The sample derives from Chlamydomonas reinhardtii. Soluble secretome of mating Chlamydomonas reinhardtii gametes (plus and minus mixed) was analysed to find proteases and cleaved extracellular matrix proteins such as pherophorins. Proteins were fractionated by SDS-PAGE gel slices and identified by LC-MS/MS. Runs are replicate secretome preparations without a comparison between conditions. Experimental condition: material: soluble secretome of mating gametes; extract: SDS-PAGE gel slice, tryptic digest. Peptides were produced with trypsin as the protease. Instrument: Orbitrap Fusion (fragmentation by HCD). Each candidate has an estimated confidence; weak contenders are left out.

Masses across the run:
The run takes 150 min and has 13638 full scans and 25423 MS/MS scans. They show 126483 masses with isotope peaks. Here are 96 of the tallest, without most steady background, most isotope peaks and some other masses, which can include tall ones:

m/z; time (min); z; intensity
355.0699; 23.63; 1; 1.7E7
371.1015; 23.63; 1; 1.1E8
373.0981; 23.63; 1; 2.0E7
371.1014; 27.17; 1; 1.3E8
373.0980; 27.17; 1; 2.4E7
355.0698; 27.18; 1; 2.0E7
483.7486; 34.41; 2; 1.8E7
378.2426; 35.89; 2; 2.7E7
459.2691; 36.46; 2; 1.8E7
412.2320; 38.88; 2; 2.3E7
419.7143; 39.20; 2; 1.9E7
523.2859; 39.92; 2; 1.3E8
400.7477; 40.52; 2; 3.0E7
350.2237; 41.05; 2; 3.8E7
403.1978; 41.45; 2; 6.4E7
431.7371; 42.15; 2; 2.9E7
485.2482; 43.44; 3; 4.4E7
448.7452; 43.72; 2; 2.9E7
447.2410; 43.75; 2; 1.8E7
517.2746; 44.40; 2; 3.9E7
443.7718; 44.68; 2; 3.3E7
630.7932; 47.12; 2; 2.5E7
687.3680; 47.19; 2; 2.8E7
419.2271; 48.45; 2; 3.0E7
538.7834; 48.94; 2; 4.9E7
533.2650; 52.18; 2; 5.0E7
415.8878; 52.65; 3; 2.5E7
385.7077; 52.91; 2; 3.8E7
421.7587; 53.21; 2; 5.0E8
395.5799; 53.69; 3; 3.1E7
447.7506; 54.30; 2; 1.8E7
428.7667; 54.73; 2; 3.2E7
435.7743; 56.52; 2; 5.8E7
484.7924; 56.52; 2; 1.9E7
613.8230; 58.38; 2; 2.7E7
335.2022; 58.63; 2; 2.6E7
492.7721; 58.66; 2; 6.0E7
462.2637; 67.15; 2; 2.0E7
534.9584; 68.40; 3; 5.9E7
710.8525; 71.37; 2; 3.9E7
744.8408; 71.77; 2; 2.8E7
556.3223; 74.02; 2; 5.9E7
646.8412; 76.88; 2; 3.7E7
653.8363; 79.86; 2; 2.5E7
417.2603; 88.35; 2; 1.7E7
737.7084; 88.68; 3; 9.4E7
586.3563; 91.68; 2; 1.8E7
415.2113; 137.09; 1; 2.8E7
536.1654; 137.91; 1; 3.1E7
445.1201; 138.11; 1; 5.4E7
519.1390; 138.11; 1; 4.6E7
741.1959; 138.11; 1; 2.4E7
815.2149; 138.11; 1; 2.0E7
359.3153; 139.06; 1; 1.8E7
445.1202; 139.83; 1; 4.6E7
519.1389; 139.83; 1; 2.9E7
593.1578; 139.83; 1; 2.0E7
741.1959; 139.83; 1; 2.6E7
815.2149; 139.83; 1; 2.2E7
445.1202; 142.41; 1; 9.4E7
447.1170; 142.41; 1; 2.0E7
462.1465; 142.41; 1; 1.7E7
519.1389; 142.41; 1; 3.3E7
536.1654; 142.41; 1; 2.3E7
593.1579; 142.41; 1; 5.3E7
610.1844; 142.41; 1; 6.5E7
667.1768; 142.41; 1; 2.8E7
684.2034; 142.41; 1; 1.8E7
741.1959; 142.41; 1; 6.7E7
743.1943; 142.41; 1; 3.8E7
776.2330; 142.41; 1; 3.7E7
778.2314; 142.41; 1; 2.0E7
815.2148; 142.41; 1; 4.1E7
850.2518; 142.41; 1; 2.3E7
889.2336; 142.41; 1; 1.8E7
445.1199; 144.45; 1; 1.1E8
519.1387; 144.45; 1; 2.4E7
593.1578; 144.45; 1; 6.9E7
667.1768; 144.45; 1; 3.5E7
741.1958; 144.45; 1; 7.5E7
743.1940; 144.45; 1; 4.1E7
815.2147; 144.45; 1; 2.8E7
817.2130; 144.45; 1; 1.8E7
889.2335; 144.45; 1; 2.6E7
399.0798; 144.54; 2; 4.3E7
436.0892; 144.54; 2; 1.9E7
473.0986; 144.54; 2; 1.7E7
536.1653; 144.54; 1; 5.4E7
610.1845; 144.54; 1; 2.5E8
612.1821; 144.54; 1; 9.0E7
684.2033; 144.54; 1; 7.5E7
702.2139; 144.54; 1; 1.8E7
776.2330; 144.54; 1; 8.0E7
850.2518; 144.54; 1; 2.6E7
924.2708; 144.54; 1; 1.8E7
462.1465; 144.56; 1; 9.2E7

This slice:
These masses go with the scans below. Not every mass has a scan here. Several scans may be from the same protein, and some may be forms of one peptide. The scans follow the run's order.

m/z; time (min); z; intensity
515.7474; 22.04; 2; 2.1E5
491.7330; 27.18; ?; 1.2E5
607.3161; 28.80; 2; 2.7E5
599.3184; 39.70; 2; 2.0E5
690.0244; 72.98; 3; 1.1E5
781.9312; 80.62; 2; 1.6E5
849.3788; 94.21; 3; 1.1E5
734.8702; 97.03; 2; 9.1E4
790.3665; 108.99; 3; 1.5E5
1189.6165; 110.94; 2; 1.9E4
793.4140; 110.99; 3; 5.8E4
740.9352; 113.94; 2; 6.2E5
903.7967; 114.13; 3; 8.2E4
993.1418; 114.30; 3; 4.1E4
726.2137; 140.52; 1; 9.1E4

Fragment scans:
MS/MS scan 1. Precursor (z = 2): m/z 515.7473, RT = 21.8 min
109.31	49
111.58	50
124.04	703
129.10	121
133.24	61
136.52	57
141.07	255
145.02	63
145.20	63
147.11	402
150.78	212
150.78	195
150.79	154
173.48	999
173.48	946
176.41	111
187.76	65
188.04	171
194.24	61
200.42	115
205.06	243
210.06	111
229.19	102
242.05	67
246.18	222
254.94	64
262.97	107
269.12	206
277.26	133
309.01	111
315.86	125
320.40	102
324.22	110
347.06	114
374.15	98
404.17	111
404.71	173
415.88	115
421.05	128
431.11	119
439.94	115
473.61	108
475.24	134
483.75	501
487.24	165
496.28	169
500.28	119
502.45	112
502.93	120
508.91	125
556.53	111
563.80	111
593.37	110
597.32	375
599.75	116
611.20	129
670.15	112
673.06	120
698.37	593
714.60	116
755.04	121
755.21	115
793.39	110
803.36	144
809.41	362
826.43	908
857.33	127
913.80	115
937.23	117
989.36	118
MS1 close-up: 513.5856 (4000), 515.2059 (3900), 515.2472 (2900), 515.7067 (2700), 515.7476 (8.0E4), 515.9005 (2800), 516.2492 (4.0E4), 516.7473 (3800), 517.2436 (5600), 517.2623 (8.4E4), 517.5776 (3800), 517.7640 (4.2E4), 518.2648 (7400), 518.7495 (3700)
Peptide call: GM(ox)QTTSYVK (99%)
Source protein: Probable N-acetyl-gamma-glutamyl-phosphate reductase, chloroplastic (CHLRE_03g146187v5, A8J2X6)
Fragment assignments: [(826.43, "y(7)"), (698.37, "y(6)"), (483.75, "p-CH4SO²⁺"), (147.11, "y(1)"), (597.32, "y(5)"), (809.41, "y(7)-NH3"), (141.07, "b(2)-CH4SO"), (205.06, "b(2)"), (246.18, "y(2)"), (269.12, "b(3)-CH4SO"), (404.71, "y(7)-H2O²⁺"), (496.28, "y(4)"), (487.24, "y(8)²⁺"), (129.10, "y(1)-H2O")]

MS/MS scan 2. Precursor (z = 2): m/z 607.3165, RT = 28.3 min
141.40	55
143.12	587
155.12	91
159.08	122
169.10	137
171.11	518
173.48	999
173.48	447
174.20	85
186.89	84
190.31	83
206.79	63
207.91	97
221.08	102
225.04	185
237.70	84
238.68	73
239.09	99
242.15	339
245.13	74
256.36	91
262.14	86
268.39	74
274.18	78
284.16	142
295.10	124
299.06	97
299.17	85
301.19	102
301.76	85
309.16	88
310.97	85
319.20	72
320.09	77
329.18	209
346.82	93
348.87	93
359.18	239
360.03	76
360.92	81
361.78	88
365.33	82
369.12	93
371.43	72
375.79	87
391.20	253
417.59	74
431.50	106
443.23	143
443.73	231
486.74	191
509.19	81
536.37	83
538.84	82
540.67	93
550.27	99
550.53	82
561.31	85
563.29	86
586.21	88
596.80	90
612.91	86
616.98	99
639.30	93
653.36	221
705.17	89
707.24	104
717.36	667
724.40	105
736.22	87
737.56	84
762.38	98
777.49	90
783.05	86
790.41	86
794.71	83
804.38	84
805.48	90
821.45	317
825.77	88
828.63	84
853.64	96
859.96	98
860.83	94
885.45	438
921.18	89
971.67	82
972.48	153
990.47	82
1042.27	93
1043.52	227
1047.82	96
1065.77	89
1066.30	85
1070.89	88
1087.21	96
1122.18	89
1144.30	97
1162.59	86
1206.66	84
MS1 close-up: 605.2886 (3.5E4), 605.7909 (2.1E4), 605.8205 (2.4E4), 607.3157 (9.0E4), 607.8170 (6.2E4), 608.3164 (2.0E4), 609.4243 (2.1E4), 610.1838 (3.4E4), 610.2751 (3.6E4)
Peptide call: AVASPAPASAPM(ox)K (65%); or another sequence or form (35%)
Source protein: Probable N-acetyl-gamma-glutamyl-phosphate reductase, chloroplastic (CHLRE_03g146187v5, A8J2X6), if the peptide is right
Fragment assignments: [(717.36, "y(7)"), (143.12, "a(2)"), (171.11, "b(2)"), (885.45, "y(9)"), (242.15, "b(3)"), (821.45, "y(9)-CH4SO"), (391.20, "y(3)"), (359.18, "y(7)²⁺"), (1043.52, "y(11)"), (653.36, "y(7)-CH4SO"), (329.18, "b(4)"), (486.74, "y(10)²⁺"), (972.48, "y(10)"), (443.23, "y(9)²⁺"), (724.40, "y(8)-CH4SO"), (301.19, "a(4)"), (563.29, "y(12)-NH3²⁺")]

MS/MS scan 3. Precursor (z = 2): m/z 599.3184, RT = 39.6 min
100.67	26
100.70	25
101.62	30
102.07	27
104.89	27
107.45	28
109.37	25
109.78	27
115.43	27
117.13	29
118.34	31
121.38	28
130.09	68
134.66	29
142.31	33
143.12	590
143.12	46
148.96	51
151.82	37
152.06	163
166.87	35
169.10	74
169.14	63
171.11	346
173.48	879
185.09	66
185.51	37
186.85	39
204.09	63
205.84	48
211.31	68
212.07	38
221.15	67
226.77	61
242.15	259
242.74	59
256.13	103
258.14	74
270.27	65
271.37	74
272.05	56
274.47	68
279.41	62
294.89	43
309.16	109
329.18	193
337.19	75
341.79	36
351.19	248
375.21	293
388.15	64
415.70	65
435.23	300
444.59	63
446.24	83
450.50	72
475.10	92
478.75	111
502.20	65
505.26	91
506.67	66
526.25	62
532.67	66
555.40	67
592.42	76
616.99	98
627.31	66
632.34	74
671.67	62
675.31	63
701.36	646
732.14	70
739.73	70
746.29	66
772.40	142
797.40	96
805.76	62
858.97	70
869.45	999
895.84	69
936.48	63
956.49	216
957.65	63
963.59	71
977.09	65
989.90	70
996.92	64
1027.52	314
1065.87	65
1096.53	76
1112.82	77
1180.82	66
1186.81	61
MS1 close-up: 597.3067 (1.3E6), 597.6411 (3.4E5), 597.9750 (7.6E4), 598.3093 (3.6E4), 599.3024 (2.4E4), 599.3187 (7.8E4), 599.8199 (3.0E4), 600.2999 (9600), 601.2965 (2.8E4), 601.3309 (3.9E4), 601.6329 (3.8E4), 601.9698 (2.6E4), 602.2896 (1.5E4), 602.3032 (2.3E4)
Peptide call: AVASPAPASAPMK (99%)
Source protein: Probable N-acetyl-gamma-glutamyl-phosphate reductase, chloroplastic (CHLRE_03g146187v5, A8J2X6)
Fragment assignments: [(869.45, "y(9)"), (701.36, "y(7)"), (143.12, "a(2)"), (171.11, "b(2)"), (1027.52, "y(11)"), (435.23, "y(9)²⁺"), (375.21, "y(3)"), (242.15, "b(3)"), (351.19, "y(7)²⁺"), (956.49, "y(10)"), (329.18, "b(4)"), (772.40, "y(8)"), (478.75, "y(10)²⁺"), (256.13, "internal ASP"), (505.26, "y(11)-H2O²⁺"), (446.24, "y(4)"), (337.19, "internal PAPA"), (258.14, "internal VAS"), (169.10, "internal PA"), (130.09, "y(1)-NH3"), (185.09, "internal SP")]

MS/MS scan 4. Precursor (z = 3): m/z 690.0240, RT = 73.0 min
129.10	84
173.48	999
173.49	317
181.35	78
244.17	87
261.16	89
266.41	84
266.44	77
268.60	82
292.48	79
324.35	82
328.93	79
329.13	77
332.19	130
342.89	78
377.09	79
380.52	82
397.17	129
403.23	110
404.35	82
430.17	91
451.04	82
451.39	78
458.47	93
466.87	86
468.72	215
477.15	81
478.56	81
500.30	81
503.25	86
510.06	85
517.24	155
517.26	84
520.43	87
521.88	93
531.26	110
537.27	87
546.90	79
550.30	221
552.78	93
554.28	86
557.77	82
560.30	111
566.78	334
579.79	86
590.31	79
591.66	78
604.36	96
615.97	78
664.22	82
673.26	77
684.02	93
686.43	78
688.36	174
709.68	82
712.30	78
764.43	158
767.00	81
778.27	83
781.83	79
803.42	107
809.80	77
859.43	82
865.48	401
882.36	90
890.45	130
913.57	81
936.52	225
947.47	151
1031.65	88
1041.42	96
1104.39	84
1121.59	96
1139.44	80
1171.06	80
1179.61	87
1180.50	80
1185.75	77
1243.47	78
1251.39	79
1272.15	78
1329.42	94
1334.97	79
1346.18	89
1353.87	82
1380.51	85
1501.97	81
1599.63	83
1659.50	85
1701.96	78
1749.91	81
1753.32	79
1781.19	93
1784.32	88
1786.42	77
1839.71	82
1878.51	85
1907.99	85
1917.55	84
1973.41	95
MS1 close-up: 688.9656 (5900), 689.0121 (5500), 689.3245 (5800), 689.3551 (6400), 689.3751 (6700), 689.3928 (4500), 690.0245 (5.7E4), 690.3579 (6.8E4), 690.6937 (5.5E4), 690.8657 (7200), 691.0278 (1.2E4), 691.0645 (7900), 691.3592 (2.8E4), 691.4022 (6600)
Peptide call: VPHGAGLGGGSGNAATTLFAANK (99%)
Source protein: GHMP kinase N-terminal domain-containing protein (CHLRE_02g145050v5, A8J0V1)
Fragment assignments: [(865.48, "y(8)"), (566.78, "b(14)²⁺"), (936.52, "y(9)"), (550.30, "y(5)"), (764.43, "y(7)"), (947.47, "b(12)"), (890.45, "b(11)"), (332.19, "y(3)"), (403.23, "y(4)"), (531.26, "b(13)²⁺"), (803.42, "b(10)"), (1121.59, "y(11)"), (684.02, "p-H2O³⁺"), (261.16, "y(2)"), (129.10, "y(1)-H2O"), (557.77, "b(14)-H2O²⁺"), (859.43, "y(20)-NH3²⁺")]

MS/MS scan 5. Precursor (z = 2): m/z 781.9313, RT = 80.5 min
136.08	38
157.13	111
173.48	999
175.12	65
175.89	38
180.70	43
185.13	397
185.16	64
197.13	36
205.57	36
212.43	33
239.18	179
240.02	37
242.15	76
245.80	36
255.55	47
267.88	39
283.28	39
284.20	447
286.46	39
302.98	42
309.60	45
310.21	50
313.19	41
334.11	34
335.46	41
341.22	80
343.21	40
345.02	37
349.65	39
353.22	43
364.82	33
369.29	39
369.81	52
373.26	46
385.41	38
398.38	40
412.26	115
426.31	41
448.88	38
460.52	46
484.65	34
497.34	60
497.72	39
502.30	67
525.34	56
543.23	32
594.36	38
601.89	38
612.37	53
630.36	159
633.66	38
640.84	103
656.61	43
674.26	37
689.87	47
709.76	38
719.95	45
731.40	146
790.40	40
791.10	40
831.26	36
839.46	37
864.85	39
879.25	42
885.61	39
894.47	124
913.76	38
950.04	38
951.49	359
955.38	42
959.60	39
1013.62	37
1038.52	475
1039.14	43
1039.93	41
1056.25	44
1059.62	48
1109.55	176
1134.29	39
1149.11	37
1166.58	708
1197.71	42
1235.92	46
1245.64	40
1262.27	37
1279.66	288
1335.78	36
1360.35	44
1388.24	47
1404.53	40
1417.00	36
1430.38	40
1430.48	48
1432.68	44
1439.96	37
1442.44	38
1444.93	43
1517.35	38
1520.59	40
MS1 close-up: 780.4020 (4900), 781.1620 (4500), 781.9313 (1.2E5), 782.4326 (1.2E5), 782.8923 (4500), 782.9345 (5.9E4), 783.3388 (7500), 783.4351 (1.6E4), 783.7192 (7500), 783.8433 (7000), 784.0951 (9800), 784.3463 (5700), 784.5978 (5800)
Peptide call: IAVLGASGYTGAEVVR (99%)
Source protein: Probable N-acetyl-gamma-glutamyl-phosphate reductase, chloroplastic (CHLRE_03g146187v5, A8J2X6)
Fragment assignments: [(1166.58, "y(12)"), (1038.52, "y(10)"), (284.20, "b(3)"), (185.13, "b(2)"), (951.49, "y(9)"), (1279.66, "y(13)"), (1109.55, "y(11)"), (630.36, "y(6)"), (731.40, "y(7)"), (894.47, "y(8)"), (157.13, "a(2)"), (341.22, "internal AVLG"), (242.15, "internal LGA"), (502.30, "y(4)"), (175.12, "y(1)"), (497.34, "a(6)"), (525.34, "b(6)"), (612.37, "b(7)"), (689.87, "y(14)²⁺"), (373.26, "y(3)"), (136.08, "imm. Y"), (594.36, "b(7)-H2O")]

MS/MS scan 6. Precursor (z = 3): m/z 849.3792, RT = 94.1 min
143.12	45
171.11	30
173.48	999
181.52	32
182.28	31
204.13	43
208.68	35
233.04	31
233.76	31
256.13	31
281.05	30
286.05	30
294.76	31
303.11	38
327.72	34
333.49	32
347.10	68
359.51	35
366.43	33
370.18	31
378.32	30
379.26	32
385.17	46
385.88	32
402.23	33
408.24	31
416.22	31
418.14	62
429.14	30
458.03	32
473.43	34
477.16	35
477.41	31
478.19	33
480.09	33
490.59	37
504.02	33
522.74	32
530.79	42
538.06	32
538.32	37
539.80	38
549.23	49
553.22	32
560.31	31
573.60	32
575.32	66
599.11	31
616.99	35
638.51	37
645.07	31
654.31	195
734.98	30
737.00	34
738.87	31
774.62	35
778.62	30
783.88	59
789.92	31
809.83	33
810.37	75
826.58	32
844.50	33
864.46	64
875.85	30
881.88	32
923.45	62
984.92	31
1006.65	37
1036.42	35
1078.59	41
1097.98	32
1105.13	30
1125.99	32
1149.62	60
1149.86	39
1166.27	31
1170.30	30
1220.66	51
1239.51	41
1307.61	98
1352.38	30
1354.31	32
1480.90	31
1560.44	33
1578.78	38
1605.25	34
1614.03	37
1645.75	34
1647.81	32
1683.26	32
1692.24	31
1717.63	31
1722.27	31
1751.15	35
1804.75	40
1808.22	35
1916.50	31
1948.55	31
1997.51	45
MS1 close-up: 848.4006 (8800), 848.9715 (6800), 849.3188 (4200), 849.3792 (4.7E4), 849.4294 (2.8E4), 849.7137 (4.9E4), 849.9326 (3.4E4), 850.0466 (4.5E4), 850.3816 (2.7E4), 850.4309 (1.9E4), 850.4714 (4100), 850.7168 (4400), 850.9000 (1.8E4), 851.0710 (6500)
Peptide call: no reliable match
Seems to contain ions of: GDRPVEPITIAAC(cam)GEL/2 at m/z 849.43, with y(4) 478.19, y(5) 549.23, b(8) 864.46, b(10) 1078.59, b(11) 1149.62, b(12) 1220.66

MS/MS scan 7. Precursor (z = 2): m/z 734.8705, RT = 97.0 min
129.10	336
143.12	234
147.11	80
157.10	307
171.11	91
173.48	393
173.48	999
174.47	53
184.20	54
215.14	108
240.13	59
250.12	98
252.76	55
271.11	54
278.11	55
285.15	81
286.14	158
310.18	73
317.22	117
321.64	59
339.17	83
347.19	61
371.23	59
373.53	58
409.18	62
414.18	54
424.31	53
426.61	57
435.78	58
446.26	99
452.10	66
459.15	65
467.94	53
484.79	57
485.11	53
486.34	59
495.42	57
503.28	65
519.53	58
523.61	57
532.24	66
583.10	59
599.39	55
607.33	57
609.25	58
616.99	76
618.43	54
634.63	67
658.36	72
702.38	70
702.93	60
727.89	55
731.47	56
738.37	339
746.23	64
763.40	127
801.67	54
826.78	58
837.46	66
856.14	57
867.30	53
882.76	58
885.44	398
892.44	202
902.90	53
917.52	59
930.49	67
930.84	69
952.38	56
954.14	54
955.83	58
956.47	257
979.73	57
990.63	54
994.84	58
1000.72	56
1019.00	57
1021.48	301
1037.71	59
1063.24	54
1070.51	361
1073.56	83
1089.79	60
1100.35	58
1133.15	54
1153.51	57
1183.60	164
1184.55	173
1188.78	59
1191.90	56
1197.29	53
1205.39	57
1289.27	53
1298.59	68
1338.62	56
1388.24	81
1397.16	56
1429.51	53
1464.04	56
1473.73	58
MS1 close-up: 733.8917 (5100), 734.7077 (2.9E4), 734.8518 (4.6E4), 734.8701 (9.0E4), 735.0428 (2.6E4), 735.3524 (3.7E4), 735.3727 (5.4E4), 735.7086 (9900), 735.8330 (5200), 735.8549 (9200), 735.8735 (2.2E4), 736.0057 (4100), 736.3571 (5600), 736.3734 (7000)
Peptide call: GVELNAFGLEEYK (99%)
Source protein: Thiamine pyrimidine synthase (CHLRE_07g332450v5, A8IGU4)
Fragment assignments: [(885.44, "y(7)"), (1070.51, "y(9)"), (738.37, "y(6)"), (129.10, "a(2)"), (157.10, "b(2)"), (956.47, "y(8)"), (1183.60, "y(10)"), (286.14, "b(3)"), (147.11, "y(1)"), (310.18, "y(2)")]

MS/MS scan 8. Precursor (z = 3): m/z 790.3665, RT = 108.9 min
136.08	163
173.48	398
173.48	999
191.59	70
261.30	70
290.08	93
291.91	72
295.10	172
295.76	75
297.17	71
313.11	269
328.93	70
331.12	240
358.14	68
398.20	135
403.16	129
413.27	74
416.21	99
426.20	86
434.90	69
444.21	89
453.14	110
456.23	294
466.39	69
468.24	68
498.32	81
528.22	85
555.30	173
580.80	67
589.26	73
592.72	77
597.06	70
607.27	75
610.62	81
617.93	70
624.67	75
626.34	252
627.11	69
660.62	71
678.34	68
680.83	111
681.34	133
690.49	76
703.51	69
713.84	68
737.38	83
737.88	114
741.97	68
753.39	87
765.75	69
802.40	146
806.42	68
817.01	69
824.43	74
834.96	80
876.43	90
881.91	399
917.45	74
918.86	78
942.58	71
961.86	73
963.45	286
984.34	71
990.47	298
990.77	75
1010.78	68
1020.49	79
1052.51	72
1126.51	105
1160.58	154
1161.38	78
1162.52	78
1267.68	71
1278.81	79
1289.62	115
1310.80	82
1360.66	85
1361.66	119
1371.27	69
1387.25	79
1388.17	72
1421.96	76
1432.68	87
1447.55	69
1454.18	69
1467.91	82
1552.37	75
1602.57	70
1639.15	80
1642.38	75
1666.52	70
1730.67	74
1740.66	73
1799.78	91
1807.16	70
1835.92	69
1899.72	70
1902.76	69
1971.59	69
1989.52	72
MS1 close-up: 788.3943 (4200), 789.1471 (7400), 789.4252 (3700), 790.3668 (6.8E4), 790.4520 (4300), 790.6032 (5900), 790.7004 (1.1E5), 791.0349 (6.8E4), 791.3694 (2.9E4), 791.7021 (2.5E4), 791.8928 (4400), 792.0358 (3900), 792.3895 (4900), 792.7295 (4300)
Peptide call: ESNLYC(cam)EIAEGINSYAVGSHR (99%)
Source protein: Probable N-acetyl-gamma-glutamyl-phosphate reductase, chloroplastic (CHLRE_03g146187v5, A8J2X6)
Fragment assignments: [(881.91, "y(16)²⁺"), (990.47, "y(9)"), (456.23, "y(4)"), (963.45, "y(17)²⁺"), (313.11, "b(3)-H2O"), (626.34, "y(6)"), (331.12, "b(3)"), (555.30, "y(5)"), (136.08, "imm. Y"), (1160.58, "y(11)"), (681.34, "y(13)²⁺ 13C"), (403.16, "internal C(cam)EI"), (1361.66, "y(13) 13C"), (1289.62, "y(12)"), (737.88, "y(14)²⁺ 13C"), (680.83, "y(13)²⁺"), (453.14, "internal YC(cam)E"), (416.21, "a(4)"), (876.43, "y(8)"), (444.21, "b(4)"), (426.20, "b(4)-H2O"), (1360.66, "y(13)"), (737.38, "y(14)²⁺"), (607.27, "b(5)"), (589.26, "b(5)-H2O"), (580.80, "y(11)²⁺")]

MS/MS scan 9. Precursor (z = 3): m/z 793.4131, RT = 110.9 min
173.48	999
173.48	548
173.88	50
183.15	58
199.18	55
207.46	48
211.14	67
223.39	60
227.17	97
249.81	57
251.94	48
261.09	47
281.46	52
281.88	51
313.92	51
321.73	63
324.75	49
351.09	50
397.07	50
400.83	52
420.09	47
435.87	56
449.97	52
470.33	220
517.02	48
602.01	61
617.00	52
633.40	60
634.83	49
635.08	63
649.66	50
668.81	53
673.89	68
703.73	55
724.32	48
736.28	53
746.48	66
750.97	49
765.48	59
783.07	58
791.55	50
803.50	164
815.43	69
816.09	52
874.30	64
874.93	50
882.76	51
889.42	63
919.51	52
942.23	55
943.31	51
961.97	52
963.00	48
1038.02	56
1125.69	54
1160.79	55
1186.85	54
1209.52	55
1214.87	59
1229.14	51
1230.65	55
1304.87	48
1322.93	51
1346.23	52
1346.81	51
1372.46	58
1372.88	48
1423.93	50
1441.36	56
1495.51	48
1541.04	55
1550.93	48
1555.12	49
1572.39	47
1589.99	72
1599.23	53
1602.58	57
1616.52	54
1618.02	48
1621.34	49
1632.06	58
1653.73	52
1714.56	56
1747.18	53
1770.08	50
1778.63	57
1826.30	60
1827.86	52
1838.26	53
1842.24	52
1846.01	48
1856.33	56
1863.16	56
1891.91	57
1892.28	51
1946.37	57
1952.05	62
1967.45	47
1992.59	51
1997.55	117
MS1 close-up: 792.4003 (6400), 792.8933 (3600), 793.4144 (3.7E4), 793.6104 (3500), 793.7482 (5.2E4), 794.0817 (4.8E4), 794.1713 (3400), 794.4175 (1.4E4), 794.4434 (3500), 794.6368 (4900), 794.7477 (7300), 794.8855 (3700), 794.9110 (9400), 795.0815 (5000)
Peptide call: LLANPGC(cam)YPTC(cam)SQLGLYPLLK (90%)
Source protein: Probable N-acetyl-gamma-glutamyl-phosphate reductase, chloroplastic (CHLRE_03g146187v5, A8J2X6)
Fragment assignments: [(470.33, "y(4)"), (803.50, "y(7)"), (227.17, "b(2)"), (746.48, "y(6)"), (889.42, "b(8)"), (633.40, "y(5)"), (199.18, "a(2)")]

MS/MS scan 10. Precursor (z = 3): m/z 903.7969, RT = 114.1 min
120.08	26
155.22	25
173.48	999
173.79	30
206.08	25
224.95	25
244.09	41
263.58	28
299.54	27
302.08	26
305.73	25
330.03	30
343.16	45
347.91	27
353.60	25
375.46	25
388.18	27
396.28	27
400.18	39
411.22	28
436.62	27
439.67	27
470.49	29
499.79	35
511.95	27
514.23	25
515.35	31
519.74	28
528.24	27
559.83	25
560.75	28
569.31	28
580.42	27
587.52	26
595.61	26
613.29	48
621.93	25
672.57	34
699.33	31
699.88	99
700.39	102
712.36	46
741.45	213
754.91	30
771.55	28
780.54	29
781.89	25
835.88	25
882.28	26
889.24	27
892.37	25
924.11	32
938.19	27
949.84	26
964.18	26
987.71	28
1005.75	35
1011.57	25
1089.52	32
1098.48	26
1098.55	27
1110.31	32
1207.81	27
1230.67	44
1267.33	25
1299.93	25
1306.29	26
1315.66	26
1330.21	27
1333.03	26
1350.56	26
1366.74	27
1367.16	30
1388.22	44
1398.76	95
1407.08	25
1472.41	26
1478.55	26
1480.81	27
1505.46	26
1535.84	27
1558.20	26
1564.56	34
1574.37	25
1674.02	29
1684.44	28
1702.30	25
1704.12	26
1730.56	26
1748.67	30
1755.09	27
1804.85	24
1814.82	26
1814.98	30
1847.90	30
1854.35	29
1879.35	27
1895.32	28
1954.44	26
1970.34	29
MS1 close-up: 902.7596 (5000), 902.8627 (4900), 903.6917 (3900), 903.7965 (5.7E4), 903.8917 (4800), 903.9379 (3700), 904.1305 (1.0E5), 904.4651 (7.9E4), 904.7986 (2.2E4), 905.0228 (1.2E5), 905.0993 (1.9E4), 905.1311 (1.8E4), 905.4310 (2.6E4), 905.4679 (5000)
Peptide call: GVDQAAAVNDLEQPAFDNLPELAALK (90%)
Source protein: GHMP kinase N-terminal domain-containing protein (CHLRE_02g145050v5, A8J0V1)
Fragment assignments: [(741.45, "y(7)"), (700.39, "y(13)²⁺ 13C"), (699.88, "y(13)²⁺"), (1398.76, "y(13)"), (613.29, "b(7)"), (712.36, "b(8)"), (1230.67, "y(11)"), (400.18, "b(4)"), (515.35, "y(5)"), (754.91, "y(14)-H2O²⁺"), (120.08, "imm. F")]

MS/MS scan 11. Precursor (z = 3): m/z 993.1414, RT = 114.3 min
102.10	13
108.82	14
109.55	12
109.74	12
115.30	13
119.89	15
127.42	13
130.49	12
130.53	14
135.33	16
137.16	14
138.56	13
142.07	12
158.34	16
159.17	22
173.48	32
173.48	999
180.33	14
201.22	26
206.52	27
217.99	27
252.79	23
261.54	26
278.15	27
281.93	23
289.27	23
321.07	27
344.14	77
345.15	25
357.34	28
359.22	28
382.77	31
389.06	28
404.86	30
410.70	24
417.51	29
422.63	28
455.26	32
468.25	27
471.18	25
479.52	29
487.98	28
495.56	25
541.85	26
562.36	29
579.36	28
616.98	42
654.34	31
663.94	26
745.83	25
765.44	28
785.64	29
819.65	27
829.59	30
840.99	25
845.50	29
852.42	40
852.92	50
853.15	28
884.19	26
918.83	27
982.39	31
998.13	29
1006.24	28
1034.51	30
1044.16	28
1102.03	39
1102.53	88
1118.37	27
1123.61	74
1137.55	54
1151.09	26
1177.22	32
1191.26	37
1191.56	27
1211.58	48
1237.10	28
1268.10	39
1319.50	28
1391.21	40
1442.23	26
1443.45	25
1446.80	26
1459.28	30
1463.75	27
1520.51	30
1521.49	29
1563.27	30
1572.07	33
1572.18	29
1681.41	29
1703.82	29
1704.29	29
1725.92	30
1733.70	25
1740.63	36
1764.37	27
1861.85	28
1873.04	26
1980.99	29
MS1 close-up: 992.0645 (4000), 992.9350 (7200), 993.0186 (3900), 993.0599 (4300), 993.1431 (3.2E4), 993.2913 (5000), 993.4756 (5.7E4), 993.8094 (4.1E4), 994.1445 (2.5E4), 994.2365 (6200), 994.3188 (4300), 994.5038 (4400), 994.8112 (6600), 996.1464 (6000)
Peptide call: IDDVNFADVDAVFC(cam)C(cam)LPHATTQEVIK (90%)
Source protein: Probable N-acetyl-gamma-glutamyl-phosphate reductase, chloroplastic (CHLRE_03g146187v5, A8J2X6)
Fragment assignments: [(1102.53, "y(19)²⁺ 13C"), (344.14, "b(3)"), (1123.61, "y(10)"), (1137.55, "y(20)²⁺"), (852.92, "y(14)²⁺ 13C"), (852.42, "y(14)²⁺"), (1102.03, "y(19)²⁺"), (1268.10, "y(22)²⁺"), (1703.82, "y(14)")]

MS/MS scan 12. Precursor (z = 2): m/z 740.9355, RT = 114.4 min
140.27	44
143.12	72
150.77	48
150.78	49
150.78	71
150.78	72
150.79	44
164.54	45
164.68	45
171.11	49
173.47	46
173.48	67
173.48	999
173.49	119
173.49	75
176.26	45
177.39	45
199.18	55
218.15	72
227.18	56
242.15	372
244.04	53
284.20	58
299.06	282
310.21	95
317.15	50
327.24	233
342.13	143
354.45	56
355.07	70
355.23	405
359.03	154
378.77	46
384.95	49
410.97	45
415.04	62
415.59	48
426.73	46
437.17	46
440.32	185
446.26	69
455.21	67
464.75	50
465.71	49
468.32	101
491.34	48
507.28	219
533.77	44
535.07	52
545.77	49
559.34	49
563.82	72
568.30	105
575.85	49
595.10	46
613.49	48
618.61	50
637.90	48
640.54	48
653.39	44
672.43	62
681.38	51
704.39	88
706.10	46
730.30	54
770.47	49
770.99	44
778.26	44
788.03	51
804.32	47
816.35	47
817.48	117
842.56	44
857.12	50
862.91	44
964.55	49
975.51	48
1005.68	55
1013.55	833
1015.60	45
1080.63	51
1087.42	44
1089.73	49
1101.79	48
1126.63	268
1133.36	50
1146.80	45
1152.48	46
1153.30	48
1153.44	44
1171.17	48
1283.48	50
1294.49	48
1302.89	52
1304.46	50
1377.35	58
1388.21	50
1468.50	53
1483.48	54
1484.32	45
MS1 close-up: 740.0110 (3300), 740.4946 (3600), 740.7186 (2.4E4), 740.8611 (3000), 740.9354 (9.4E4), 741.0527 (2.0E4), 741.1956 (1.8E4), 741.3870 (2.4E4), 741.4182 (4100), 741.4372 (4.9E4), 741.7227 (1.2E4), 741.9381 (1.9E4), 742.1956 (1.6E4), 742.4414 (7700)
Peptide call: AGLILPEDILIDAK (99%)
Source protein: Probable N-acetyl-gamma-glutamyl-phosphate reductase, chloroplastic (CHLRE_03g146187v5, A8J2X6)
Fragment assignments: [(1013.55, "y(9)"), (355.23, "b(4)"), (242.15, "b(3)"), (1126.63, "y(10)"), (327.24, "a(4)"), (507.28, "y(9)²⁺"), (440.32, "a(5)"), (342.13, "internal PED"), (568.30, "internal PEDIL"), (468.32, "b(5)"), (218.15, "y(2)"), (563.82, "y(10)²⁺"), (446.26, "y(4)"), (455.21, "internal LPED"), (672.43, "y(6)"), (284.20, "internal GLI"), (681.38, "internal PEDILI"), (559.34, "y(5)")]

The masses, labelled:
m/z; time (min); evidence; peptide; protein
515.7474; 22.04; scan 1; GM(ox)QTTSYVK; Probable N-acetyl-gamma-glutamyl-phosphate reductase, chloroplastic (A8J2X6)
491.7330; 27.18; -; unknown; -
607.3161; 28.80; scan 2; AVASPAPASAPM(ox)K (uncertain); Probable N-acetyl-gamma-glutamyl-phosphate reductase, chloroplastic (A8J2X6), if the peptide is right
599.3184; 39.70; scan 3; AVASPAPASAPMK; Probable N-acetyl-gamma-glutamyl-phosphate reductase, chloroplastic (A8J2X6)
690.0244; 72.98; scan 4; VPHGAGLGGGSGNAATTLFAANK; GHMP kinase N-terminal domain-containing protein (A8J0V1)
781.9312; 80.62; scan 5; IAVLGASGYTGAEVVR; Probable N-acetyl-gamma-glutamyl-phosphate reductase, chloroplastic (A8J2X6)
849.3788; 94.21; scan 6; unknown; -
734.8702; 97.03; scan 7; GVELNAFGLEEYK; Thiamine pyrimidine synthase (A8IGU4)
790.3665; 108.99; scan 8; ESNLYC(cam)EIAEGINSYAVGSHR; Probable N-acetyl-gamma-glutamyl-phosphate reductase, chloroplastic (A8J2X6)
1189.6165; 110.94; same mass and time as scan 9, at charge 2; LLANPGC(cam)YPTC(cam)SQLGLYPLLK; Probable N-acetyl-gamma-glutamyl-phosphate reductase, chloroplastic (A8J2X6)
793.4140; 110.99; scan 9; LLANPGC(cam)YPTC(cam)SQLGLYPLLK; Probable N-acetyl-gamma-glutamyl-phosphate reductase, chloroplastic (A8J2X6)
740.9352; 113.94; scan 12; AGLILPEDILIDAK; Probable N-acetyl-gamma-glutamyl-phosphate reductase, chloroplastic (A8J2X6)
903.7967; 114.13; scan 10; GVDQAAAVNDLEQPAFDNLPELAALK; GHMP kinase N-terminal domain-containing protein (A8J0V1)
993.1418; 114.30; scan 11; IDDVNFADVDAVFC(cam)C(cam)LPHATTQEVIK; Probable N-acetyl-gamma-glutamyl-phosphate reductase, chloroplastic (A8J2X6)
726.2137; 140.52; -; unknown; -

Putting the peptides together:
- Scans 1, 3, 5, 8, 9, 11 and 12: 7 peptides of Probable N-acetyl-gamma-glutamyl-phosphate reductase, chloroplastic (CHLRE_03g146187v5, A8J2X6). These scans cover residues 24-36, 42-57, 99-124, 181-215, 227-247 and 278-286 of its 383 residues. Scan 2 may belong here too.
- Scans 4 and 10: 2 peptides of GHMP kinase N-terminal domain-containing protein (CHLRE_02g145050v5, A8J0V1). These scans cover residues 138-160 and 254-279 of its 347 residues.